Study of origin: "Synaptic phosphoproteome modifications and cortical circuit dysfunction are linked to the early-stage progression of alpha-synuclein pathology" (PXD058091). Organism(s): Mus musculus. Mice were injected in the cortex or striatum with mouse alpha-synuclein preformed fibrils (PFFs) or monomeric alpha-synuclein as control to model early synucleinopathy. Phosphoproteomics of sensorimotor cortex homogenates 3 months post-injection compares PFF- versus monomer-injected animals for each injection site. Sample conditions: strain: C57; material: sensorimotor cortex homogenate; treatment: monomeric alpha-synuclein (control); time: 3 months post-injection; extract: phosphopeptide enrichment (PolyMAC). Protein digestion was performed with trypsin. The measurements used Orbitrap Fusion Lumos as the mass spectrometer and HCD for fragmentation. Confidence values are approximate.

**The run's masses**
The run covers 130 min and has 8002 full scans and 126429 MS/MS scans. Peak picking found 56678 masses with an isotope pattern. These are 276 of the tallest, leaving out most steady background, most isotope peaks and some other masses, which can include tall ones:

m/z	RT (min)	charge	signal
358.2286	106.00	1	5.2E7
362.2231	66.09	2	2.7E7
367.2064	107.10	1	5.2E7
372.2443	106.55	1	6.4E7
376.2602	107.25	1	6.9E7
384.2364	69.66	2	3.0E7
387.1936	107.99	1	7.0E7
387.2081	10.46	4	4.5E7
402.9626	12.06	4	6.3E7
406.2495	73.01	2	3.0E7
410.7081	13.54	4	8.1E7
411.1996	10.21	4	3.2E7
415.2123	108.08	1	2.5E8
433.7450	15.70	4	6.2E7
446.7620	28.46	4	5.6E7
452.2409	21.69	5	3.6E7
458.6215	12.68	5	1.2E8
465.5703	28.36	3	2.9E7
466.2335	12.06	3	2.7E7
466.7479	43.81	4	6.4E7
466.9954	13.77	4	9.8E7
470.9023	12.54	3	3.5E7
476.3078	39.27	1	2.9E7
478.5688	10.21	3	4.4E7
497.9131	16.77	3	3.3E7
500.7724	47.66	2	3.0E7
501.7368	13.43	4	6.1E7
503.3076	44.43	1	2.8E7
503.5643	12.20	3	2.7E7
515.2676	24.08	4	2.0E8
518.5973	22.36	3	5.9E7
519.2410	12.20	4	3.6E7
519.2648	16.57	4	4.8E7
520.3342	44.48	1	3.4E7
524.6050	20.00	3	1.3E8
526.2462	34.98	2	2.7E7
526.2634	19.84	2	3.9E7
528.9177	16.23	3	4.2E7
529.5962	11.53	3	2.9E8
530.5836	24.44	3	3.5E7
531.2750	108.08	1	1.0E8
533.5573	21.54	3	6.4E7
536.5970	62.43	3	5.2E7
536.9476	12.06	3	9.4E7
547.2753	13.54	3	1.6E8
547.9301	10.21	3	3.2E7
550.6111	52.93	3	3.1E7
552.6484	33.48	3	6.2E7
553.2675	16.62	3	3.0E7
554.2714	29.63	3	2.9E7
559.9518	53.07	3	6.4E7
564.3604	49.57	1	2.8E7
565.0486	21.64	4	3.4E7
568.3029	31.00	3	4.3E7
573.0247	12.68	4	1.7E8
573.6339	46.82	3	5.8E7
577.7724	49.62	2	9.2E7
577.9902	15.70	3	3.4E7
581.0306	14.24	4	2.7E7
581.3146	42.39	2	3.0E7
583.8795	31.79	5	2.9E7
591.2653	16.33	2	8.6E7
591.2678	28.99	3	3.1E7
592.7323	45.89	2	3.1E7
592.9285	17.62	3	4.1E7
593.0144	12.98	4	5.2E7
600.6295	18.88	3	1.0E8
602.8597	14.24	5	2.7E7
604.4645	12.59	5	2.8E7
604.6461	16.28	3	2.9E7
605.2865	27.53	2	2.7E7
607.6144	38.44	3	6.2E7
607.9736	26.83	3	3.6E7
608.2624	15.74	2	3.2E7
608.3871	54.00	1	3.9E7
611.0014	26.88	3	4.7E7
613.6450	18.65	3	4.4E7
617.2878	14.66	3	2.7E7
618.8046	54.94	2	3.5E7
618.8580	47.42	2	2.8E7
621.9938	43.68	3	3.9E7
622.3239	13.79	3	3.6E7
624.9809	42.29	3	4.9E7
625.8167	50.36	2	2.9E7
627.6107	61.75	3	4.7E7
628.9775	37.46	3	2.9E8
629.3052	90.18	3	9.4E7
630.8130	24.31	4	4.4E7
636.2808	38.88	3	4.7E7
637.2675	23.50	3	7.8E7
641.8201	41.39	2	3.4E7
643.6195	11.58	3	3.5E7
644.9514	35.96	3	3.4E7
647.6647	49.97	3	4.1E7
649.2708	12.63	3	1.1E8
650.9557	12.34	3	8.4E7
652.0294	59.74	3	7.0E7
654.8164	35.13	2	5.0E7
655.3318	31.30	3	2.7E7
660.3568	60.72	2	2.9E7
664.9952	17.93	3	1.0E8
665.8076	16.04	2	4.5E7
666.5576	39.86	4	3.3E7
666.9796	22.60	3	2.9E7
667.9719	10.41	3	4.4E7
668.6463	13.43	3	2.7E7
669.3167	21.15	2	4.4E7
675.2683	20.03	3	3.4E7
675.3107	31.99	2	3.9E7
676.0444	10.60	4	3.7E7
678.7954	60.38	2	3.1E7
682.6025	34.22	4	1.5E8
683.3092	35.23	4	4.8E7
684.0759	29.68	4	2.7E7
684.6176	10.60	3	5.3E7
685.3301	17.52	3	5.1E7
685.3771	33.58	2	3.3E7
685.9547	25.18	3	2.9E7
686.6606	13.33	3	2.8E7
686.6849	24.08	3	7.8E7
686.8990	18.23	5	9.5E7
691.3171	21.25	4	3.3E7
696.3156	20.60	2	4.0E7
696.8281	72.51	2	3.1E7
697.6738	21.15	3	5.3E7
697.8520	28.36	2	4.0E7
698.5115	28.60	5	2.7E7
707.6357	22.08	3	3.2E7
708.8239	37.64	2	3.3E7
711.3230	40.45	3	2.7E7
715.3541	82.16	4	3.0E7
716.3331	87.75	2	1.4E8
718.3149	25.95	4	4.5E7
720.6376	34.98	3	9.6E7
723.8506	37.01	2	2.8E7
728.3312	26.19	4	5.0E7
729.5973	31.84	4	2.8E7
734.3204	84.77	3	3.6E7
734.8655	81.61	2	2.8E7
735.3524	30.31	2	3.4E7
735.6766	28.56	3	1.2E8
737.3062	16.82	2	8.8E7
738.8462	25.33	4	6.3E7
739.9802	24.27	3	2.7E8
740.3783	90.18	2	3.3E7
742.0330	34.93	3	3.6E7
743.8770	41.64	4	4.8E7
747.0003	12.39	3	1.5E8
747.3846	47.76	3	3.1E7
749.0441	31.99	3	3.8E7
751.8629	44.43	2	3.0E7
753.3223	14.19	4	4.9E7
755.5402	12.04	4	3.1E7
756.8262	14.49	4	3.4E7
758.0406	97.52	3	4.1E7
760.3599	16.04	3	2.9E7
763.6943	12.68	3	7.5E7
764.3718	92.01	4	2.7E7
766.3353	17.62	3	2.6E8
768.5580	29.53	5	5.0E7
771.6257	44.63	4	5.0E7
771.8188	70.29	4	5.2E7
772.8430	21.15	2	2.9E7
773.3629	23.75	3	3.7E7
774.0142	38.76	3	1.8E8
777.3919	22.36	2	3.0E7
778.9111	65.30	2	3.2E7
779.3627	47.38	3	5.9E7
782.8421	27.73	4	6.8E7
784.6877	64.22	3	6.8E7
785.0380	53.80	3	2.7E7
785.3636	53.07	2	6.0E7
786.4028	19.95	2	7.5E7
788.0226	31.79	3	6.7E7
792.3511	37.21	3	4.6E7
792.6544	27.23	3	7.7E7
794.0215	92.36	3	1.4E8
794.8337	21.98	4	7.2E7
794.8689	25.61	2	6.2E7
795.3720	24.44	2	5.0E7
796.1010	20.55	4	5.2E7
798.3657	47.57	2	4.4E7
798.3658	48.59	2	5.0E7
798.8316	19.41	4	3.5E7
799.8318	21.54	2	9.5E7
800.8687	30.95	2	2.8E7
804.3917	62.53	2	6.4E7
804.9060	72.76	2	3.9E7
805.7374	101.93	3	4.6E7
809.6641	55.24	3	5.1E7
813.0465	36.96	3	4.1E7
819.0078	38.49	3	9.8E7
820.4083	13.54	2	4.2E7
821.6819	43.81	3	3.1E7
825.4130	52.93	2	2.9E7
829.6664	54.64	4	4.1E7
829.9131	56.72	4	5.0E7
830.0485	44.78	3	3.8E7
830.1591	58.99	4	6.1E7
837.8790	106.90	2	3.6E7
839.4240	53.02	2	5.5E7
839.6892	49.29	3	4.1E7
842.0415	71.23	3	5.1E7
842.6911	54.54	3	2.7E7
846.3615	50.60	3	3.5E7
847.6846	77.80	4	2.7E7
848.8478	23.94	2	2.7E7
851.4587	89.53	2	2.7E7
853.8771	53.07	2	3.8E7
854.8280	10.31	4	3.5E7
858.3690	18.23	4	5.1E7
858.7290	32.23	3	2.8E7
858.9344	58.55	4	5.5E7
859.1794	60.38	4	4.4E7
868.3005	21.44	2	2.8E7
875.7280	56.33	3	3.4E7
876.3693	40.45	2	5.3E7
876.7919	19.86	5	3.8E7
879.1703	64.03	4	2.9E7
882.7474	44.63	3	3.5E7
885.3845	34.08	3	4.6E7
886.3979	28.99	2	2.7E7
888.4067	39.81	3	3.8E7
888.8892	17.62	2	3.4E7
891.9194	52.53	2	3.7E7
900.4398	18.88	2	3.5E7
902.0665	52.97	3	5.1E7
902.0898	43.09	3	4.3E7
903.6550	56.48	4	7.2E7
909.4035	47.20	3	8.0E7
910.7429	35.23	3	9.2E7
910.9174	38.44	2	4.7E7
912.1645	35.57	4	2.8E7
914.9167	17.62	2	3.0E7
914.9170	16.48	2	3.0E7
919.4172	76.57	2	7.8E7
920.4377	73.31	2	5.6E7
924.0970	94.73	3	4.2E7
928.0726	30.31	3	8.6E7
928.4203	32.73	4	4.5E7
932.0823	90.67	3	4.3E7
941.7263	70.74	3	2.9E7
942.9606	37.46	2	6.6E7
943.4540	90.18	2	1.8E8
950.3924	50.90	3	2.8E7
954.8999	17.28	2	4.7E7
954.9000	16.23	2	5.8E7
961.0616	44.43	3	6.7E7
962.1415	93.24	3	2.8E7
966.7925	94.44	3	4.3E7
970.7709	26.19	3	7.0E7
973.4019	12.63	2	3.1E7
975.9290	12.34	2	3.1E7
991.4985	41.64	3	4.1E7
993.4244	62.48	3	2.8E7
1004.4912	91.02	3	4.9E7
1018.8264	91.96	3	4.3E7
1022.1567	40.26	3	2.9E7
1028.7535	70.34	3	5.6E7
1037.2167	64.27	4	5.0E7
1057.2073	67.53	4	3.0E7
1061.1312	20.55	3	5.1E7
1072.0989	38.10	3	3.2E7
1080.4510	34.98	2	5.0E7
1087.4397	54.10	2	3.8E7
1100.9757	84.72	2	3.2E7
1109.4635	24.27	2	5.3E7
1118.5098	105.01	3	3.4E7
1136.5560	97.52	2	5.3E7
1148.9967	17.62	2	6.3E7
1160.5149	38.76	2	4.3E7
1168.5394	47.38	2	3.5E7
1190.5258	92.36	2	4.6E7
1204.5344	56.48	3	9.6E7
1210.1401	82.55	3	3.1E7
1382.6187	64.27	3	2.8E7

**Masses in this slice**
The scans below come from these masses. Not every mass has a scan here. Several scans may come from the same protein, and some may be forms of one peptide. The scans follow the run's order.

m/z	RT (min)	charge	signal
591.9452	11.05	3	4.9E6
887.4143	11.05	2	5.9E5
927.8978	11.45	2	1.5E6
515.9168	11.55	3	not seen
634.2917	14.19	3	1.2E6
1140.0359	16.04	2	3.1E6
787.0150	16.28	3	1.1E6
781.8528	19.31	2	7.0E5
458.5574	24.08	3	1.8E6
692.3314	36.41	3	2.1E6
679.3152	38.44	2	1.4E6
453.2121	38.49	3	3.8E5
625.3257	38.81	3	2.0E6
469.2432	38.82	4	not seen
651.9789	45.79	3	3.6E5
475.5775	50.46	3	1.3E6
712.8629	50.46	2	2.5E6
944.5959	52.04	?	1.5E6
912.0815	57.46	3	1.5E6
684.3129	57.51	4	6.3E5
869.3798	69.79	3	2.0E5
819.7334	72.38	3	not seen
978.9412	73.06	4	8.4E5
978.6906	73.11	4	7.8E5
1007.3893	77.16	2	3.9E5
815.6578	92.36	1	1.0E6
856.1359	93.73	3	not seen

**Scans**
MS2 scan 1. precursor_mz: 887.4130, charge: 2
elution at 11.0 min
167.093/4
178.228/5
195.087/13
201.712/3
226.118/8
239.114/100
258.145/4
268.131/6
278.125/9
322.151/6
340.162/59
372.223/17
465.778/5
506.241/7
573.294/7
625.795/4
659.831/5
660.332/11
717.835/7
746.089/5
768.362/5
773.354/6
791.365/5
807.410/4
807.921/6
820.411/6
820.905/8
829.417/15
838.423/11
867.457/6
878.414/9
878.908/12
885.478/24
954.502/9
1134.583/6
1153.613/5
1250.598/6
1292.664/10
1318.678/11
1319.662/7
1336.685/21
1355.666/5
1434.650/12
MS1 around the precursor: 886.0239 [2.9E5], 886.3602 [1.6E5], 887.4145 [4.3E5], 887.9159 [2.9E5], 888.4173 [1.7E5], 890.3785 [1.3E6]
Top hit: THTPSPTS(ph)PKSNSPQK, probability 95%
From: Adenylyl cyclase-associated protein 2 (Cap2, Q9CYT6)
Labelled peaks: int. PQ (226.118) | b2 (239.114) | y2-NH3 (258.145) | b3-H2O (322.151) | b3 (340.162) | y3 (372.223) | b5-H2O (506.241) | y5 (573.294) | y11^2 (625.795) | y6 (660.332) | y13^2 (717.835) | y14^2 (768.362) | b8-H3PO4 (791.365) | prec-H3PO4^2 (838.423) | y8-H2O (867.457) | prec-H2O^2 (878.414) | prec-NH3^2 (878.908) | y8 (885.478) | y9-H3PO4 (954.502) | y11 (1250.598) | y13-H3PO4 (1336.685) | y13 (1434.650)

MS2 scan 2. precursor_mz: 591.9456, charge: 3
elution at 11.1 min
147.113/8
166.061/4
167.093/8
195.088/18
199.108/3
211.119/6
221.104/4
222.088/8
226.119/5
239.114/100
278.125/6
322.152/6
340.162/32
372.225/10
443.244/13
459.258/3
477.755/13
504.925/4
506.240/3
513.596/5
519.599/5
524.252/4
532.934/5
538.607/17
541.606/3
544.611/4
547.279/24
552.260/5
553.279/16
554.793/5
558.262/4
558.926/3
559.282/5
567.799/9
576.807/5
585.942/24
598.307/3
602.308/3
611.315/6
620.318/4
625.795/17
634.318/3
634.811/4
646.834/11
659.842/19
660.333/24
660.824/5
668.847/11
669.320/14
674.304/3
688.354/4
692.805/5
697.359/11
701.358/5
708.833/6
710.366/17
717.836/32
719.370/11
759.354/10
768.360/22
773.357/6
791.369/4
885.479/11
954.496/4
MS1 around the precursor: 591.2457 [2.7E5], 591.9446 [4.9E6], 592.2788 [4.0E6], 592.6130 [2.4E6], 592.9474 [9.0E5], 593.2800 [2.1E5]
The same neutral mass as scan 1, at another charge and at about the same time. The peaks in common include scan 1's b2, b3, y3, y6, y8, y11^2, y13^2 and y14^2.
Top hit: THTPSPTS(ph)PKSNSPQK, probability 98%
From: Adenylyl cyclase-associated protein 2 (Cap2, Q9CYT6)
Labelled peaks: y1 (147.113) | int. TP (199.108) | a2 (211.119) | b2-H2O (221.104) | int. PQ (226.119) | b2 (239.114) | b3-H2O (322.152) | b3 (340.162) | y3 (372.225) | y8^2 (443.244) | y4 (459.258) | y9-H3PO4^2 (477.755) | b5-H2O (506.240) | b5 (524.252) | y15^3 (558.262) | prec-H3PO4^3 (559.282) | y11-H3PO4^2 (576.807) | prec-H2O^3 (585.942) | int. PKSNSP (611.315) | y12-H3PO4^2 (620.318) | y11^2 (625.795) | y6 (660.333) | y13-H3PO4^2 (668.847) | b13-H2O^2 (692.805) | y13-H2O^2 (708.833) | y13^2 (717.836) | y14-H3PO4^2 (719.370) | y14-H2O^2 (759.354) | y14^2 (768.360) | b8-H3PO4 (791.369) | y8 (885.479) | y9-H3PO4 (954.496)

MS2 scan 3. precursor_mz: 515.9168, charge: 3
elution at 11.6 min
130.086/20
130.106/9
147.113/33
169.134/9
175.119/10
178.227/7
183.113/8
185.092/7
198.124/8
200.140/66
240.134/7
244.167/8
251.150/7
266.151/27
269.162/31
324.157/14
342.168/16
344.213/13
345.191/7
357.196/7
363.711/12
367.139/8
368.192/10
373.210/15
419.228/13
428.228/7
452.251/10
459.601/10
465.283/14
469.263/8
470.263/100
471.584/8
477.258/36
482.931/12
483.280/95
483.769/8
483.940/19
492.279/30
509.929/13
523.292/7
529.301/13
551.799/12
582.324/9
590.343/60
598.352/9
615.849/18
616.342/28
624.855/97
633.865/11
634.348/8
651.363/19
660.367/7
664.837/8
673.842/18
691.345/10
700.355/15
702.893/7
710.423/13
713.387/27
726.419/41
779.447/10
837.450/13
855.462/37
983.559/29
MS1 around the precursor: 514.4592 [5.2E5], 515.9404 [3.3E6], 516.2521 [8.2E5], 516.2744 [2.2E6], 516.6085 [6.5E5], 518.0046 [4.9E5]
Top hit: SPTKTHT(ph)PSPTSPK, probability 30%; S(ph)PTKTHTPSPTSPK, probability 25%; SPTKT(ph)HTPSPTSPK, probability 20%; SPT(ph)KTHTPSPTSPK, probability 10%
The doubt is over which residue is modified.
From: Adenylyl cyclase-associated protein 2 (Cap2, Q9CYT6)
Labelled peaks (best match): y1-NH3 (130.086) | y1 (147.113) | b2 (185.092) | y2 (244.167) | y7^2 (357.196) | b7-H3PO4^2 (368.192) | y5 (529.301) | y6 (616.342) | y7 (713.387)

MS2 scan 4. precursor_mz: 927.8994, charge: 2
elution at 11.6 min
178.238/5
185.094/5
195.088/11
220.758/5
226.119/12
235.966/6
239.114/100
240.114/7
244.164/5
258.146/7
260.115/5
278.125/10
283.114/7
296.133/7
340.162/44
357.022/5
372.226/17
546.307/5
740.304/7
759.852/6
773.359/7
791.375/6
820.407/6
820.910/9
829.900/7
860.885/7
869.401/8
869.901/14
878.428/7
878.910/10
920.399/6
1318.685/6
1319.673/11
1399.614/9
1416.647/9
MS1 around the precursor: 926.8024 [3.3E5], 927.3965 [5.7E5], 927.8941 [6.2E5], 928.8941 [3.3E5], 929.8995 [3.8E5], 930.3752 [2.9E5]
Top hit: THTPSPTS(ph)PKSNS(ph)PQK with an M+1 precursor, probability 30%; THTPS(ph)PTSPKSNS(ph)PQK with an M+1 precursor, probability 25%; THTPSPTS(ph)PKS(ph)NSPQK with an M+1 precursor, probability 10%; THTPS(ph)PTSPKS(ph)NSPQK with an M+1 precursor, probability 5%; something else, probability 30%
The doubt is over which residue is modified.
From: Adenylyl cyclase-associated protein 2 (Cap2, Q9CYT6), if the peptide is right
Labelled peaks (best match): int. PS (185.094) | int. PQ (226.119) | b2 (239.114) | y2-NH3 (258.146) | b3 (340.162) | y3 (372.226) | y6 (740.304) | b8-H3PO4 (791.375) | y13-H3PO4 (1416.647)

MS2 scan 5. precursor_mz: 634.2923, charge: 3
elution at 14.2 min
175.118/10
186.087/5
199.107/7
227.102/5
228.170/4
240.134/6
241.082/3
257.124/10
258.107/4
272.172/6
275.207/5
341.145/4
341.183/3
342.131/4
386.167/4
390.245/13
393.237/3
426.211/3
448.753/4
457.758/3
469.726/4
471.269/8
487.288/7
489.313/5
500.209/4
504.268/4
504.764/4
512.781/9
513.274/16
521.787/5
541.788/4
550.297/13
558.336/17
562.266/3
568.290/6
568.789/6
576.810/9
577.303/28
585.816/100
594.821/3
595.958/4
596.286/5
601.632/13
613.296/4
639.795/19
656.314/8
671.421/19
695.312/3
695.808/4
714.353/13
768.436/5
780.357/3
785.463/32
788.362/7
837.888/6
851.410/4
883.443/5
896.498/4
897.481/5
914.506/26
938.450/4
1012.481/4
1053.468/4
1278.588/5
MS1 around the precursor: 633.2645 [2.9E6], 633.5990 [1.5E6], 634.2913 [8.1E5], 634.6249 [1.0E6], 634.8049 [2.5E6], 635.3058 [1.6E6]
Top hit: KVS(ph)VEPQDSHQDAQPR, probability 99%
From: Solute carrier organic anion transporter family member 2B1 (Slco2b1, Q8BXB6)
Labelled peaks: y1 (175.118) | b2 (228.170) | y2 (272.172) | int. PQD (341.145) | y7^2 (426.211) | y8^2 (469.726) | y4 (471.269) | y5-H2O (568.290) | prec-H3PO4^3 (601.632) | y11^2 (639.795) | y12-H2O^2 (695.312) | y12-NH3^2 (695.808) | y6 (714.353) | y14-H3PO4^2 (788.362) | y15-H3PO4^2 (837.888) | y7 (851.410) | y8 (938.450) | y9 (1053.468) | y11 (1278.588)

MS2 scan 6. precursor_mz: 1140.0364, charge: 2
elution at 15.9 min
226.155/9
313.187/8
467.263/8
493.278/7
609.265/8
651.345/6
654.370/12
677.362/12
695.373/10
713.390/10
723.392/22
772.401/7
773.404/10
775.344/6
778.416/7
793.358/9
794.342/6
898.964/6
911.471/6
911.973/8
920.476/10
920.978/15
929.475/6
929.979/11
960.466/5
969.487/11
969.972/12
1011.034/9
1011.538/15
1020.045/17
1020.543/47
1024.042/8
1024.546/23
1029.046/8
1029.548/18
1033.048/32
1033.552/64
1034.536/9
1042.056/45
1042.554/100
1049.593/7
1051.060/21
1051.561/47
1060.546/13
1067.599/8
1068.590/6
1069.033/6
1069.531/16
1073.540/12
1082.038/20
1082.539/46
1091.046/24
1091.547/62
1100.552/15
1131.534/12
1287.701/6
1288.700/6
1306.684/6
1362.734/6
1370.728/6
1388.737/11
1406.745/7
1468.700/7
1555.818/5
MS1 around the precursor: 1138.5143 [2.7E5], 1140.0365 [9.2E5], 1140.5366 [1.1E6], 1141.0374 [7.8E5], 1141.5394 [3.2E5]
Top hit: AQGQIRS(ph)PTKTHTPSPTS(ph)PK, probability 50%; AQGQIRSPTKTHT(ph)PSPTS(ph)PK, probability 20%; AQGQIRSPTKT(ph)HTPSPTS(ph)PK, probability 5%; AQGQIRS(ph)PTKTHTPSPT(ph)SPK, probability 5%; something else, probability 20%
The doubt is over which residue is modified.
From: Adenylyl cyclase-associated protein 2 (Cap2, Q9CYT6), if the peptide is right
Labelled peaks (best match): y2-H2O (226.155) | y3-H3PO4 (313.187) | y5 (609.265) | b6 (654.370) | y7-H3PO4 (695.373) | b7-H3PO4 (723.392) | y7-H2O (775.344) | y7 (793.358) | y16-H3PO4^2 (898.964) | y10-H3PO4 (1034.536) | b10-H3PO4 (1049.593) | prec-H3PO4^2 (1091.046) | prec-H3PO4^2 M+1 (1091.547) | prec-NH3^2 (1131.534) | b12-H3PO4 (1287.701) | b12-H3PO4 M+1 (1288.700) | b13-H3PO4 (1388.737) | b13-H2O (1468.700)

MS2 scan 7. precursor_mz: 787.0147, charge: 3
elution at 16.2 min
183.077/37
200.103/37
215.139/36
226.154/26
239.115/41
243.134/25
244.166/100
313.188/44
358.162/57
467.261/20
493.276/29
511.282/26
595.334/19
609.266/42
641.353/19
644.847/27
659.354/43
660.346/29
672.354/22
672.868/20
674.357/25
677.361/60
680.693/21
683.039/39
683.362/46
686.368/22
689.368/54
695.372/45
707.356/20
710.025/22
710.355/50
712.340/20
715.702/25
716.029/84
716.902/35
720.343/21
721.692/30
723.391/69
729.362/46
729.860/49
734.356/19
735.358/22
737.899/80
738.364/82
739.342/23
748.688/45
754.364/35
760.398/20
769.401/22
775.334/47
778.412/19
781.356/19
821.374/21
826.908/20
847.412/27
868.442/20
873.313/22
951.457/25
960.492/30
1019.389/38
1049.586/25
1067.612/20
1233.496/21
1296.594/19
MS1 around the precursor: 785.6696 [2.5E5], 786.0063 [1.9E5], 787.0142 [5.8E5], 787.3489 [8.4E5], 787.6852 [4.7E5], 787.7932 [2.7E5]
Top hit: AQGQIRS(ph)PTKTHT(ph)PSPTS(ph)PK, probability 40%; AQGQIRS(ph)PTKTHTPS(ph)PTS(ph)PK, probability 20%; AQGQIRSPTKTHT(ph)PS(ph)PTS(ph)PK, probability 10%; AQGQIRS(ph)PTKT(ph)HTPSPTS(ph)PK, probability 5%; something else, probability 25%
The doubt is over which residue is modified.
From: Adenylyl cyclase-associated protein 2 (Cap2, Q9CYT6), if the peptide is right
Labelled peaks (best match): b2-NH3 (183.077) | b2 (200.103) | y2-H2O (226.154) | b3-H2O (239.115) | y2 (244.166) | y3-H3PO4 (313.188) | y5-H3PO4 (511.282) | y5 (609.266) | y7-H3PO4 (695.372) | b7-H3PO4 (723.391) | prec-H3PO4^3 (754.364) | y7-H2O (775.334) | b7 (821.374) | b15-H3PO4^2 (826.908) | b10-H3PO4 (1049.586)

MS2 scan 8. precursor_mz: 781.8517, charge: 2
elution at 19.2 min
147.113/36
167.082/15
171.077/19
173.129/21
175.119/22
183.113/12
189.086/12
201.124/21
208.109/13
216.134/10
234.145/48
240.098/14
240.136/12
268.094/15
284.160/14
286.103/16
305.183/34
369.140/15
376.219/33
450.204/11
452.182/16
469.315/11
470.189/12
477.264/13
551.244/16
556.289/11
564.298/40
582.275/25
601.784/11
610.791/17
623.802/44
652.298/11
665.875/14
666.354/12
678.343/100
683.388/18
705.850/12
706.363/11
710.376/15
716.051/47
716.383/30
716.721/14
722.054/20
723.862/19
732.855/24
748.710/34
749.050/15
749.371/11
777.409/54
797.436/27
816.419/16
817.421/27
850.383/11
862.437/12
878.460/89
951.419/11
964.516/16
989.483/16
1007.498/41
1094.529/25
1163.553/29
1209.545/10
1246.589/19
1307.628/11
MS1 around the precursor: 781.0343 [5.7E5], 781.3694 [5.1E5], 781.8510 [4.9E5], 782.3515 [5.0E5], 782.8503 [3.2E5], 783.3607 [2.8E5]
Top hit: LSTS(ph)SETVNSTAASK, probability 75%; LST(ph)SSETVNSTAASK, probability 15%; LS(ph)TSSETVNSTAASK, probability 5%
The doubt is over which residue is modified.
From: Neuronal tyrosine-phosphorylated phosphoinositide-3-kinase adapter 2 (Nyap2, Q8BM65)
Labelled peaks (best match): y1 (147.113) | int. ST-H2O (171.077) | a2 (173.129) | b2-H2O (183.113) | int. ST (189.086) | b2 (201.124) | y2-H2O (216.134) | y2 (234.145) | b3-H2O (284.160) | y3 (305.183) | y4 (376.219) | y5 (477.264) | y6 (564.298) | y12-H3PO4^2 (582.275) | y7 (678.343) | prec-H3PO4^2 (732.855) | y8 (777.409) | y9 (878.460) | y10-H2O (989.483) | y10 (1007.498) | y11 (1094.529) | y12-H3PO4 (1163.553)

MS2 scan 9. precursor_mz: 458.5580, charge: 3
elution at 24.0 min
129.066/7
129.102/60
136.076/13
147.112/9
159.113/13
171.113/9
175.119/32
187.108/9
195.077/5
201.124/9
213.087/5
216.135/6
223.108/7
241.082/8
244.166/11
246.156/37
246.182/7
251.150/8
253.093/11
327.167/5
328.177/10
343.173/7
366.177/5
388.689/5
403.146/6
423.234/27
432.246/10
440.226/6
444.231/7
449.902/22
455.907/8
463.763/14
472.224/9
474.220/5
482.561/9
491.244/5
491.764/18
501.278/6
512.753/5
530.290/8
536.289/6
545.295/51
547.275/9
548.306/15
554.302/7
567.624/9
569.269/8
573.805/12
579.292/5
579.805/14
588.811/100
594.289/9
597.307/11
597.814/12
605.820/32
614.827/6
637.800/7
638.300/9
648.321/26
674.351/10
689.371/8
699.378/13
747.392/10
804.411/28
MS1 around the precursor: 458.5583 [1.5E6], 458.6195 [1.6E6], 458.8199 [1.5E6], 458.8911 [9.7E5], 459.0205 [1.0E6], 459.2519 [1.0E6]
Top hit: VSYARPSS(ph)ASIR, probability 45%; VSYARPSSAS(ph)IR, probability 30%; VSYARPS(ph)SASIR, probability 20%
The doubt is over which residue is modified.
From: ELAV-like protein 4 (Elavl4, Q61701) (or a close relative)
Labelled peaks (best match): imm Y (136.076) | a2 (159.113) | y1 (175.119) | b2 (187.108) | y9-H3PO4^2 (463.763) | y9^2 (512.753) | y10-H3PO4^2 (545.295) | y11-H3PO4^2 (588.811) | y10^2 (594.289) | y11^2 (637.800) | y11^2 M+1 (638.300) | b6 (674.351) | y7-H3PO4 (699.378)
Another precursor seems to contribute: LGVTADDVK, 2+, precursor 459.25. Ions: y1 (147.112) | b2 (171.113) | y2 (246.182) | y5 (547.275) | y6 (648.321) | y7 (747.392) | y8 (804.411)

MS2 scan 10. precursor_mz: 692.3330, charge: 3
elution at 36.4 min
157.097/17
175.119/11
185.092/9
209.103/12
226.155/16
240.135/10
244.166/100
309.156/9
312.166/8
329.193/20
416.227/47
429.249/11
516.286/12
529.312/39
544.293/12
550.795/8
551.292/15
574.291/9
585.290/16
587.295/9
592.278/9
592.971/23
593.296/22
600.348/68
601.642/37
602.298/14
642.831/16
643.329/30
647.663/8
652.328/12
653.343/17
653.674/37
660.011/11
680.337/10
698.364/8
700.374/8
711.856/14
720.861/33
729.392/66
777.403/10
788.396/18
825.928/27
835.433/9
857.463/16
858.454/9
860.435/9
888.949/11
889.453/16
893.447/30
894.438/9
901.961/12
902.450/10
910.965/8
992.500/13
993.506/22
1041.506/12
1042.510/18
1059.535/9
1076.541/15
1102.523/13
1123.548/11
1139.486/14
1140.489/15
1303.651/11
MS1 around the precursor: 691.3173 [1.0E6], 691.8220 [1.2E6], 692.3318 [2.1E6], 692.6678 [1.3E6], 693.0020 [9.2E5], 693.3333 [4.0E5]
Top hit: GVTS(ph)PLHTDTEKEAISPGR, probability 90%; GVT(ph)SPLHTDTEKEAISPGR, probability 5%
The doubt is over which residue is modified.
From: NHS-like protein 2 (Nhsl2, B1AXH1)
Labelled peaks (best match): b2 (157.097) | y1 (175.119) | int. SP (185.092) | b3-H2O (240.135) | y3-NH3 (312.166) | y3 (329.193) | y4 (416.227) | y8^2 (429.249) | y5 (529.312) | y10^2 (544.293) | y11-NH3^2 (593.296) | y6 (600.348) | y12-H2O^2 (643.329) | y12^2 (652.328) | y13-H2O^2 (711.856) | y13^2 (720.861) | y7 (729.392) | y14^2 (777.403) | y15^2 (825.928) | y16-H3PO4^2 (860.435) | b18-H3PO4^2 (901.961) | y17-H3PO4^2 (910.965) | y12 (1303.651)

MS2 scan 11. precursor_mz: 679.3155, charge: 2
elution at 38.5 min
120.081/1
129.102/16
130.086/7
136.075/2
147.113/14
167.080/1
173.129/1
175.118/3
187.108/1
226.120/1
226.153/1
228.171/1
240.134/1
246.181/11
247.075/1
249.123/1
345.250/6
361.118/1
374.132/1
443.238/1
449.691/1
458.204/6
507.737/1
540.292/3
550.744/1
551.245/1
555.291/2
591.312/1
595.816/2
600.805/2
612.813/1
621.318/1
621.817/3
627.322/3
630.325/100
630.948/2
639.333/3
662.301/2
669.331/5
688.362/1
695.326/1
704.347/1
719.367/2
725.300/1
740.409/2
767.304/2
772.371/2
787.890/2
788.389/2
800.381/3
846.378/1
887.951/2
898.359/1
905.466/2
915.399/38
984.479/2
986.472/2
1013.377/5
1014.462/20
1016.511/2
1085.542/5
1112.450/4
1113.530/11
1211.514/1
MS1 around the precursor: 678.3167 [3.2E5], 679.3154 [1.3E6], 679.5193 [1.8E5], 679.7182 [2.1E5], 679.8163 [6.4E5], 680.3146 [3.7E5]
Top hit: S(ph)RESLNMDVVK, probability 95%; SRES(ph)LNMDVVK, probability 5%
The doubt is over which residue is modified.
From: Kinesin light chain 1 (Klc1, O88447)
Labelled peaks (best match): y1-H2O (129.102) | y1-NH3 (130.086) | y1 (147.113) | y2-H2O (228.171) | y2 (246.181) | int. MD (247.075) | y3 (345.250) | int. NMD (361.118) | b8-H3PO4^2 (458.204) | b9-H3PO4^2 (507.737) | b5-H3PO4 (555.291) | y5 (591.312) | y10^2 (595.816) | prec-H3PO4^2 (630.325) | b6-H3PO4 (669.331) | b6 (767.304) | b7-H3PO4 (800.381) | b7 (898.359) | y8 (905.466) | b8-H3PO4 (915.399) | b8 (1013.377) | b9-H3PO4 (1014.462) | y9-H2O (1016.511) | b9 (1112.450) | b10-H3PO4 (1113.530) | b10 (1211.514)

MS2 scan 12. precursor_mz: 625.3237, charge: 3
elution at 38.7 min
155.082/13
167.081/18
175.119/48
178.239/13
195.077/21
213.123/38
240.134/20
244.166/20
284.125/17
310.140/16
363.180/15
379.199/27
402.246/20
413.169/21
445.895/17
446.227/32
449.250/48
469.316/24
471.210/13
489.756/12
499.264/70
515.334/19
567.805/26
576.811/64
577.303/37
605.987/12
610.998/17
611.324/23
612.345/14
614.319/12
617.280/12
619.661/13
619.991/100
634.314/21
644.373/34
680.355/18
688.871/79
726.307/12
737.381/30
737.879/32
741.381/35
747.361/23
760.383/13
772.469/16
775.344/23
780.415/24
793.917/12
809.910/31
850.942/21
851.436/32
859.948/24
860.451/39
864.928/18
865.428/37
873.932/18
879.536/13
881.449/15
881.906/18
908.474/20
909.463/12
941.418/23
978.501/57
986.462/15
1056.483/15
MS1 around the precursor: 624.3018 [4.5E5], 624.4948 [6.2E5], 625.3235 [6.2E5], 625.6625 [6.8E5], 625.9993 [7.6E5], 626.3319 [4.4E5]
Top hit: KQEELTDEEKEIINR, probability 90%
From: Rabphilin-3A (Rph3a, P47708)
Labelled peaks: y1 (175.119) | b2-NH3 (240.134) | y3 (402.246) | y4 (515.334) | y5 (644.373) | y11^2 (680.355) | y6 (772.469)
Another precursor seems to contribute: RNLDIERPTYTNLNR, 3+, precursor 625.67. Ions: b4 (499.264) | b5 (612.345) | y7 (881.449) | y8 (978.501)

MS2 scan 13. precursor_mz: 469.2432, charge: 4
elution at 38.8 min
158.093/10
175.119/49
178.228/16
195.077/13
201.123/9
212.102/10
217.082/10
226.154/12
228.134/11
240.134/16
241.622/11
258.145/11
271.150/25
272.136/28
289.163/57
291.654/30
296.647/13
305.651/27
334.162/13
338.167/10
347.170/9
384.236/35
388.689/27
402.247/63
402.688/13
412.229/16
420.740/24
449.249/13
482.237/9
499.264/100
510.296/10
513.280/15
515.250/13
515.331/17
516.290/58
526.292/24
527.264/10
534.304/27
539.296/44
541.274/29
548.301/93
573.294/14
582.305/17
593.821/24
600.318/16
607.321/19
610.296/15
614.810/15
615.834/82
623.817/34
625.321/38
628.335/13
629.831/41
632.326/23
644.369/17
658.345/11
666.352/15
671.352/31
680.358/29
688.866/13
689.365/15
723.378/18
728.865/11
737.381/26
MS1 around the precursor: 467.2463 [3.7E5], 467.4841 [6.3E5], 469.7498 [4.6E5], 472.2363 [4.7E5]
Same neutral mass as scan 12, in a different charge state and at about the same time. Recurring here: scan 12's y1, y3, y4, y5 and y11^2.
Top hit: KQEELTDEEKEIINR, probability 99%
From: Rabphilin-3A (Rph3a, P47708)
Labelled peaks: y1-NH3 (158.093) | y1 (175.119) | b2-NH3 (240.134) | y2-H2O (271.150) | y2-NH3 (272.136) | y2 (289.163) | y3-H2O (384.236) | y3 (402.247) | b4 (515.250) | y4 (515.331) | y9^2 (573.294) | y10-H2O^2 (614.810) | y10^2 (623.817) | prec^3 (625.321) | b5 (628.335) | y5 (644.369) | y11-H2O^2 (671.352) | y11^2 (680.358)

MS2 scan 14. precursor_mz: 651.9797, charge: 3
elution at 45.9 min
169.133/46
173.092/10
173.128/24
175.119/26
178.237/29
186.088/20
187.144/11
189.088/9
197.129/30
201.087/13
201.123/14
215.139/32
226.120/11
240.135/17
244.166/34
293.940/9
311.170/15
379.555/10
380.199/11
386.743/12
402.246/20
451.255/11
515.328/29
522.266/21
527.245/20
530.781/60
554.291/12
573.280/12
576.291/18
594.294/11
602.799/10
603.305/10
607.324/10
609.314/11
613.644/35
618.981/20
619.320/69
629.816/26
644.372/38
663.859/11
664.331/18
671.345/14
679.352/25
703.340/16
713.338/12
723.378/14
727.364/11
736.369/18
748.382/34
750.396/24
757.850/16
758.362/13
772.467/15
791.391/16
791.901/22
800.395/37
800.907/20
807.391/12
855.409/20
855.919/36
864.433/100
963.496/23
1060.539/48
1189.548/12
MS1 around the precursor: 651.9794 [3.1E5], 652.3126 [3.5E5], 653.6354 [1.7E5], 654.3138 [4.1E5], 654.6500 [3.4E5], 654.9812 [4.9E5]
Against scan 12, the neutral mass is about 79.97 Da heavier. Recurring here: scan 12's y1, y3, y4, y5 and y6.
Top hit: KQEELT(ph)DEEKEIINR, probability 99%
From: Rabphilin-3A (Rph3a, P47708)
Labelled peaks: y1 (175.119) | b2-NH3 (240.135) | y6^2 (386.743) | y3 (402.246) | y7^2 (451.255) | y4 (515.328) | prec-H3PO4^3 (619.320) | y5 (644.372) | y11-H3PO4^2 (671.345) | y6 (772.467) | y13-H3PO4^2 (800.395) | y14-H3PO4^2 (864.433)

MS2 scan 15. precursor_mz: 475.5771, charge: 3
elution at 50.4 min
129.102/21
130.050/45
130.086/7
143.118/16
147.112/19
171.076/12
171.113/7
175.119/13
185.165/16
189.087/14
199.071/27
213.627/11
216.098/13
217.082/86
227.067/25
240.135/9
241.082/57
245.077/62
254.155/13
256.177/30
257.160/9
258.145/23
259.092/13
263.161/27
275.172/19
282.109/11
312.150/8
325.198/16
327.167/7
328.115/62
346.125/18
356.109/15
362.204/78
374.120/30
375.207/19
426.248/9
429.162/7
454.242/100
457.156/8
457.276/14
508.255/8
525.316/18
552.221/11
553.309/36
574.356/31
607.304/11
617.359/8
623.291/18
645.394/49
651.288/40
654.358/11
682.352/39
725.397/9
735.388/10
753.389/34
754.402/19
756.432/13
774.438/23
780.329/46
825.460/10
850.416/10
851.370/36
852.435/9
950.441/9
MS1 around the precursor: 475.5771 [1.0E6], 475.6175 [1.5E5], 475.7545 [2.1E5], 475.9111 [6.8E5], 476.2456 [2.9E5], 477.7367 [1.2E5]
Top hit: RVS(ph)EVEAVLSQK, probability 99%
From: Citron Rho-interacting kinase (Cit, P49025)
Labelled peaks: y1-H2O (129.102) | y1-NH3 (130.086) | int. AV-CO (143.118) | y1 (147.112) | int. AV (171.113) | int. SQ (216.098) | b2 (256.177) | y2-H2O (257.160) | y2-NH3 (258.145) | y2 (275.172) | b3-H3PO4 (325.198) | y3 (362.204) | b4-H3PO4 (454.242) | y4-H2O (457.276) | b4 (552.221) | b5-H3PO4 (553.309) | y5 (574.356) | a5 (623.291) | y6 (645.394) | b5 (651.288) | b6-H3PO4 (682.352) | b7-H3PO4 (753.389) | y7-H2O (756.432) | y7 (774.438) | b6 (780.329) | b7 (851.370) | b8 (950.441)

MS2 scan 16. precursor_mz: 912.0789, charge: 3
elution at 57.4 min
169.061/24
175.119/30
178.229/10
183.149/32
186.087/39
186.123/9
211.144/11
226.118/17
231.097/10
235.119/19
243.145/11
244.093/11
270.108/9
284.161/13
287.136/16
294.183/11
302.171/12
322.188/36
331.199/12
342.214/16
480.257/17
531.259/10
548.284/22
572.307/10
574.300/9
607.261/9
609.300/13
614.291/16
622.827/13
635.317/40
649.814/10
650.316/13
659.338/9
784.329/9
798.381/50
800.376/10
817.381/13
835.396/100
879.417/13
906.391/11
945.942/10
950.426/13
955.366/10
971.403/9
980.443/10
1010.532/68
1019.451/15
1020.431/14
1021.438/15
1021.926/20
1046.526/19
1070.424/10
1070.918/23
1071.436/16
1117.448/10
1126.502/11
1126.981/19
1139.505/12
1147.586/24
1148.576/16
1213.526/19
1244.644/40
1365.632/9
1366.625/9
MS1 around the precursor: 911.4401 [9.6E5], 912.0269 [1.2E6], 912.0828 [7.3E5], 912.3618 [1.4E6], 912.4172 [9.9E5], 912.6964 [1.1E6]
Top hit: KNVTESSS(ph)FSGGDNPHVLYSPEFR, probability 45%; KNVTESSSFS(ph)GGDNPHVLYSPEFR, probability 40%; KNVTESS(ph)SFSGGDNPHVLYSPEFR, probability 5%
The doubt is over which residue is modified.
From: Myelin-associated glycoprotein (Mag, P20917)
Labelled peaks (best match): y1 (175.119) | y3^2 (226.118) | b2 (243.145) | y2 (322.188) | b3 (342.214) | y4-NH3 (531.259) | y4 (548.284) | b5 (572.307) | y9^2 (574.300) | y10^2 (622.827) | y5 (635.317) | b6 (659.338) | y6 (798.381) | prec-H3PO4^3 (879.417) | prec-NH3^3 (906.391) | y17-H3PO4^2 (945.942) | y8 (1010.532) | y9 (1147.586) | y10 (1244.644)

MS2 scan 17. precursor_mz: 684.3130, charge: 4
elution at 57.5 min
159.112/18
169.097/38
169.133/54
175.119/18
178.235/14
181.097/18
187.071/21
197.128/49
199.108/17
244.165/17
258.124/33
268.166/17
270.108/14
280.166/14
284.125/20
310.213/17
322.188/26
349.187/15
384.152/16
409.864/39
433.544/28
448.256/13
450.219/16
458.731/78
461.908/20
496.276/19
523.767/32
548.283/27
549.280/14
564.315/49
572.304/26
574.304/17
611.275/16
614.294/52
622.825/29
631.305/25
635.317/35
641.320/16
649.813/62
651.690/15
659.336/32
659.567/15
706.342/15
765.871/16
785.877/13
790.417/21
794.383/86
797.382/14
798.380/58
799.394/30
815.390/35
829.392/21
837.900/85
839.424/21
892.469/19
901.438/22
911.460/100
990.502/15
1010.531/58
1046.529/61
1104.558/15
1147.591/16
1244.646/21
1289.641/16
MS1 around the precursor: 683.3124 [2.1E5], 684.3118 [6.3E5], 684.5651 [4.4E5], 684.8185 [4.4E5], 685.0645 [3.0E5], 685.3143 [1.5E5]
Top hit: KNVTESS(ph)SFSGGDNPHVLYSPEFR, probability 60%; KNVTESSS(ph)FSGGDNPHVLYSPEFR, probability 30%; KNVTES(ph)SSFSGGDNPHVLYSPEFR, probability 10%
The doubt is over which residue is modified.
From: Myelin-associated glycoprotein (Mag, P20917)
Labelled peaks (best match): y1 (175.119) | y2 (322.188) | int. GDNP (384.152) | y4 (548.283) | b5 (572.304) | y9^2 (574.304) | y10^2 (622.825) | y5 (635.317) | b6-H2O (641.320) | b6 (659.336) | y13^2 (765.871) | y14^2 (794.383) | y6 (798.380) | b8-H3PO4 (815.390) | y15-NH3^2 (829.392) | y15^2 (837.900) | y7 (911.460) | y8 (1010.531) | y9 (1147.591) | y10 (1244.646)

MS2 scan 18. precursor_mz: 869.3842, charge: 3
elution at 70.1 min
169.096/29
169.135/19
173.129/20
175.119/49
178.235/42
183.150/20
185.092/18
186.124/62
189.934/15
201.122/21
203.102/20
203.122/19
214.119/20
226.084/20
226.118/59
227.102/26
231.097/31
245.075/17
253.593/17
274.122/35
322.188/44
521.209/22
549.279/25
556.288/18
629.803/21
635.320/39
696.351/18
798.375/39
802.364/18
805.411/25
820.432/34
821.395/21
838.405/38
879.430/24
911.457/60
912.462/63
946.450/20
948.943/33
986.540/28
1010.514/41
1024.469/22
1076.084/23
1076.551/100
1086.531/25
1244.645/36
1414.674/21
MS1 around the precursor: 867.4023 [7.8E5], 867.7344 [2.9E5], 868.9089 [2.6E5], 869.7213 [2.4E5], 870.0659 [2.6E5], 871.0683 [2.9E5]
Top hit: NVTES(ph)SSFSGGDNPHVLYSPEFR, probability 30%; NVTESS(ph)SFSGGDNPHVLYSPEFR, probability 20%; NVTESSS(ph)FSGGDNPHVLYSPEFR, probability 15%; NVTESSSFS(ph)GGDNPHVLYSPEFR, probability 15%; something else, probability 20%
The doubt is over which residue is modified.
From: Myelin-associated glycoprotein (Mag, P20917), if the peptide is right
Labelled peaks (best match): y1 (175.119) | a2 (186.124) | b2 (214.119) | y3^2 (226.118) | y2 (322.188) | y5 (635.320) | y6 (798.375) | y7 (911.457) | y7 M+1 (912.462) | y17-NH3^2 (946.450) | y8 (1010.514) | y10 (1244.645)

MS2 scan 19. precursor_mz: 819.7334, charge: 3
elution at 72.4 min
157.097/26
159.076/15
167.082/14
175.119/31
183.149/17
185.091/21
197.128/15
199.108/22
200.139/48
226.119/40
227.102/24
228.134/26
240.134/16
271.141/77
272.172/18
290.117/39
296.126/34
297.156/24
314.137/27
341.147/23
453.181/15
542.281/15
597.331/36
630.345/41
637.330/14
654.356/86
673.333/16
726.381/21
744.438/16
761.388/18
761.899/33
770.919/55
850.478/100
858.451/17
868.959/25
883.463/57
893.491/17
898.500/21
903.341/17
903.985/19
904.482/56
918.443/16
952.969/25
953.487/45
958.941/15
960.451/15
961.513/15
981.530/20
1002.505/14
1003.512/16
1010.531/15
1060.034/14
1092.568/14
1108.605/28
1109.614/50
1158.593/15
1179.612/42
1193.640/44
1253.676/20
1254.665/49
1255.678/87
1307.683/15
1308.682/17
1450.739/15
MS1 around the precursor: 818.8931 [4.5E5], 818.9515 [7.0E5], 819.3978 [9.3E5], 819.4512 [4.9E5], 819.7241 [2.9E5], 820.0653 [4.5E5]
Top hit: TGMYVATLAGSQS(ph)PKPLMVHMR with an M+2 precursor, probability 75%; TGMYVATLAGS(ph)QSPKPLMVHMR with an M+2 precursor, probability 10%; TGMYVAT(ph)LAGSQSPKPLMVHMR with an M+2 precursor, probability 5%
The doubt is over which residue is modified.
From: Sodium-dependent proline transporter (Slc6a7, Q6PGE7)
Labelled peaks (best match): b2 (159.076) | y1 (175.119) | b3 (290.117) | b4 (453.181) | y4 (542.281) | y5 (673.333) | y7 (883.463) | y9 (1108.605) | y9 M+1 (1109.614)

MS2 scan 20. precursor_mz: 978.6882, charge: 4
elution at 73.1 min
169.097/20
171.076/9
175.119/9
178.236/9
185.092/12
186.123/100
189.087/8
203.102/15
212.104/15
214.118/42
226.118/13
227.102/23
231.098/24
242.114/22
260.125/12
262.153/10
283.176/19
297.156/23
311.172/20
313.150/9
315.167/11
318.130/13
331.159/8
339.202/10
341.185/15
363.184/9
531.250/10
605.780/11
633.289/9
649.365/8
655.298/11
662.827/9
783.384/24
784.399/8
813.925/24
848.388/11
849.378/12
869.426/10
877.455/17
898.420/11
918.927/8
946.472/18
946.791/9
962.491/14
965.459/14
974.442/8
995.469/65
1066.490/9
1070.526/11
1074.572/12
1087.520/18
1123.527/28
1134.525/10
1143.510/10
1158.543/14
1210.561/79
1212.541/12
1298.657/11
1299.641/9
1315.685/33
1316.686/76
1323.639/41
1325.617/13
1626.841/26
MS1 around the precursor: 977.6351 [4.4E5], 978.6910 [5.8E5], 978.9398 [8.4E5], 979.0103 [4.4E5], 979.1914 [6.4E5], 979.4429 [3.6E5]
Top hit: NVTESSSFSGGDNPHVLYS(ph)PEFRISGAPDKYESEK with an M+1 precursor, probability 25%; NVTESS(ph)SFSGGDN(deam)PHVLYSPEFRISGAPDKYESEK, probability 25%; NVTESSSFSGGDNPHVLY(ph)SPEFRISGAPDKYESEK with an M+1 precursor, probability 20%; NVTESS(ph)SFSGGDNPHVLYSPEFRISGAPDKYESEK with an M+1 precursor, probability 5%; something else, probability 25%
From: Myelin-associated glycoprotein (Mag, P20917), if the peptide is right
Labelled peaks (best match): int. AP (169.097) | a2 (186.123) | int. TE-CO (203.102) | int. NP (212.104) | b2 (214.118) | int. GAP (226.118) | int. PE (227.102) | int. TE (231.098) | b3-H2O (297.156) | int. SGAP (313.150) | b3 (315.167) | int. TES (318.130) | int. PDK (341.185) | y3 (363.184) | b5 (531.250) | y11^2 (605.780) | int. PDKYE (633.289) | y5 (655.298) | y6 (783.384) | y14^2 (813.925) | y15-H2O^2 (869.426) | y7 (898.420) | y8 (995.469) | y9 (1066.490) | y10 (1123.527) | y11 (1210.561) | b33^3 (1212.541) | y12 (1323.639) | y14 (1626.841)

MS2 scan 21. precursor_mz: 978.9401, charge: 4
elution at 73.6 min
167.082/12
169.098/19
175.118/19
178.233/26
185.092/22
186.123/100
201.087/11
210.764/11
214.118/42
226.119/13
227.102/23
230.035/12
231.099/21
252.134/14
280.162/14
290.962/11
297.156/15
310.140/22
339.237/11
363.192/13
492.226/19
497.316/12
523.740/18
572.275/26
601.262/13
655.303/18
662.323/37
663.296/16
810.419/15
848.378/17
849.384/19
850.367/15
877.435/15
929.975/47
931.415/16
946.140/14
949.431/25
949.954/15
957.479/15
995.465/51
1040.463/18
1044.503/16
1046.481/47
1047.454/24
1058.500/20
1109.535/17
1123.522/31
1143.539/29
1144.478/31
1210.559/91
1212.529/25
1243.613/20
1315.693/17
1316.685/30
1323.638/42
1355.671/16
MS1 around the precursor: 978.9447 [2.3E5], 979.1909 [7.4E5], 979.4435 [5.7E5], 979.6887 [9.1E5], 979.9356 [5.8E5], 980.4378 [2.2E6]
Top hit: NVTESSSFSGGDNPHVLYS(ph)PEFRISGAPDKYESEK with an M+2 precursor, probability 25%; NVT(ph)ESSSFSGGDN(deam)PHVLYSPEFRISGAPDKYESEK with an M+1 precursor, probability 20%; NVTESSSFSGGDNPHVLY(ph)SPEFRISGAPDKYESEK with an M+2 precursor, probability 10%; NVT(ph)ESSSFSGGDNPHVLYSPEFRISGAPDKYESEK with an M+2 precursor, probability 10%; something else, probability 35%
From: Myelin-associated glycoprotein (Mag, P20917), if the peptide is right
Labelled peaks (best match): a2 (186.123) | b2 (214.118) | int. GAP (226.119) | b3-H2O (297.156) | y3 (363.192) | y4 (492.226) | y12^2 (662.323) | y8 (995.465) | y10 (1123.522) | y11 (1210.559) | b33^3 (1212.529) | y12 (1323.638)

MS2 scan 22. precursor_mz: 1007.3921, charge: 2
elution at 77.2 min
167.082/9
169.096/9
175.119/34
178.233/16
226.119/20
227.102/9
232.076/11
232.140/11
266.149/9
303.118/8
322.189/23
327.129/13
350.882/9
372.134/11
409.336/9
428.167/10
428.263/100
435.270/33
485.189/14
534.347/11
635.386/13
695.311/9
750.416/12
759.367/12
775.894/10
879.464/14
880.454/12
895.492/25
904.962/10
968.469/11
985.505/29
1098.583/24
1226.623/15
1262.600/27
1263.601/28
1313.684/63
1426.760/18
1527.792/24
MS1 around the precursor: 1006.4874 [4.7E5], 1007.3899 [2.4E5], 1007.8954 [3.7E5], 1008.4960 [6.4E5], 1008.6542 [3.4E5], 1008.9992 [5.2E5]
Top hit: (ac)-AMGS(ph)GGAGS(ph)EQEDTVLFR, probability 99%
From: Survival motor neuron protein (Smn1, P97801)
Labelled peaks: y1 (175.119) | y2 (322.189) | b5-H3PO4 (428.167) | y3 (435.270) | b6-H3PO4 (485.189) | y4 (534.347) | y5 (635.386) | y6 (750.416) | y7 (879.464) | y11-H3PO4 (1262.600) | y11-H3PO4 M+1 (1263.601)

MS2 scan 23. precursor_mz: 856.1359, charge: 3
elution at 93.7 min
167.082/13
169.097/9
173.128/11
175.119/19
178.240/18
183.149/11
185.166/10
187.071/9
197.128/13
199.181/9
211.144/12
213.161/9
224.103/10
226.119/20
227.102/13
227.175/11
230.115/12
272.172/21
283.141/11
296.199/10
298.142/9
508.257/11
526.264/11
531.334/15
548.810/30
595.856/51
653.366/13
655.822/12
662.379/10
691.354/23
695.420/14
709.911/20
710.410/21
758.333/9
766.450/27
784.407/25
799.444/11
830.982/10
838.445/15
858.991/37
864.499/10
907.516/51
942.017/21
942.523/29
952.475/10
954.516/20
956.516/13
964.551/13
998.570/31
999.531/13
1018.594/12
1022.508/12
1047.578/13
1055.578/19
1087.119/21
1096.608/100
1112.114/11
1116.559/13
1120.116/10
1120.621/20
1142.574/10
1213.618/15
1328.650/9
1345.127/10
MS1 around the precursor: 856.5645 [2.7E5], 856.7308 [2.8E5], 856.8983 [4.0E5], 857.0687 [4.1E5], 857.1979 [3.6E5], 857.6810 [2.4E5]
Top hit: VIT(ph)PPTSIGLGVAAIPVTHSLSLSR, probability 85%; something else, probability 15%
From: GTPase-activating Rap/Ran-GAP domain-like protein 3 (Garnl3, Q3V0G7)
Labelled peaks: y1 (175.119) | a2 (185.166) | b2 (213.161) | b3-H3PO4 (296.199) | y10^2 (548.810) | y6 (662.379) | y7 (799.444) | y17-NH3^2 (830.982) | b11-H3PO4 (1018.594) | y22^2 (1087.119) | y10 (1096.608) | b11 (1116.559)

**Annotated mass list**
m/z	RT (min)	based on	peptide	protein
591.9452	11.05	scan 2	THTPSPTS(ph)PKSNSPQK	Cap2
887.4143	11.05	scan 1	THTPSPTS(ph)PKSNSPQK	Cap2
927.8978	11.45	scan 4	THTPSPTS(ph)PKSNS(ph)PQK with an M+1 precursor (only a guess)	Cap2, if the peptide is right
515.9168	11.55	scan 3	SPTKTHT(ph)PSPTSPK (site uncertain)	Cap2
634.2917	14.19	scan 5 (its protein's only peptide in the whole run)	KVS(ph)VEPQDSHQDAQPR	Slco2b1 (rests on one peptide)
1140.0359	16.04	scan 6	AQGQIRS(ph)PTKTHTPSPTS(ph)PK (only a guess)	Cap2, if the peptide is right
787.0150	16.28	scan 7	AQGQIRS(ph)PTKTHT(ph)PSPTS(ph)PK (only a guess)	Cap2, if the peptide is right
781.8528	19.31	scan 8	LSTS(ph)SETVNSTAASK (site uncertain)	Nyap2
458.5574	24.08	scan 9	VSYARPSS(ph)ASIR (site uncertain)	Elavl4 (or a close relative)
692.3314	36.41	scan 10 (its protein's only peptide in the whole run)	GVTS(ph)PLHTDTEKEAISPGR (site uncertain)	Nhsl2 (rests on one peptide)
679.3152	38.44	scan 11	S(ph)RESLNMDVVK (site uncertain)	Klc1
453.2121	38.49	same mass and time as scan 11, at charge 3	S(ph)RESLNMDVVK (site uncertain)	Klc1
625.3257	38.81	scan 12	KQEELTDEEKEIINR	Rph3a
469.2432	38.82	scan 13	KQEELTDEEKEIINR	Rph3a
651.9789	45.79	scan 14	KQEELT(ph)DEEKEIINR	Rph3a
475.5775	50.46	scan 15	RVS(ph)EVEAVLSQK	Cit
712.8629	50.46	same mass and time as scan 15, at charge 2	RVS(ph)EVEAVLSQK	Cit
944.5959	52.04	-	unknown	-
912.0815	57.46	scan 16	KNVTESSS(ph)FSGGDNPHVLYSPEFR (site uncertain)	Mag
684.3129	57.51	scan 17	KNVTESS(ph)SFSGGDNPHVLYSPEFR (site uncertain)	Mag
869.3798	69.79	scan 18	NVTES(ph)SSFSGGDNPHVLYSPEFR (only a guess)	Mag, if the peptide is right
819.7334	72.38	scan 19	TGMYVATLAGSQS(ph)PKPLMVHMR with an M+2 precursor (site uncertain)	Slc6a7
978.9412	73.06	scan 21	NVTESSSFSGGDNPHVLYS(ph)PEFRISGAPDKYESEK with an M+2 precursor (only a guess)	Mag, if the peptide is right
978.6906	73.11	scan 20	NVTESSSFSGGDNPHVLYS(ph)PEFRISGAPDKYESEK with an M+1 precursor (only a guess)	Mag, if the peptide is right
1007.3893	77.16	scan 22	(ac)-AMGS(ph)GGAGS(ph)EQEDTVLFR	Smn1
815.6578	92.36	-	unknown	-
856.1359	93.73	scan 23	VIT(ph)PPTSIGLGVAAIPVTHSLSLSR	Garnl3

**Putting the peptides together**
- Scans 1, 2 and 3: 2 peptides of Adenylyl cyclase-associated protein 2 (Cap2, Q9CYT6). These scans cover residues 300-319 of its 476 residues. Scans 4, 6 and 7 may belong here too.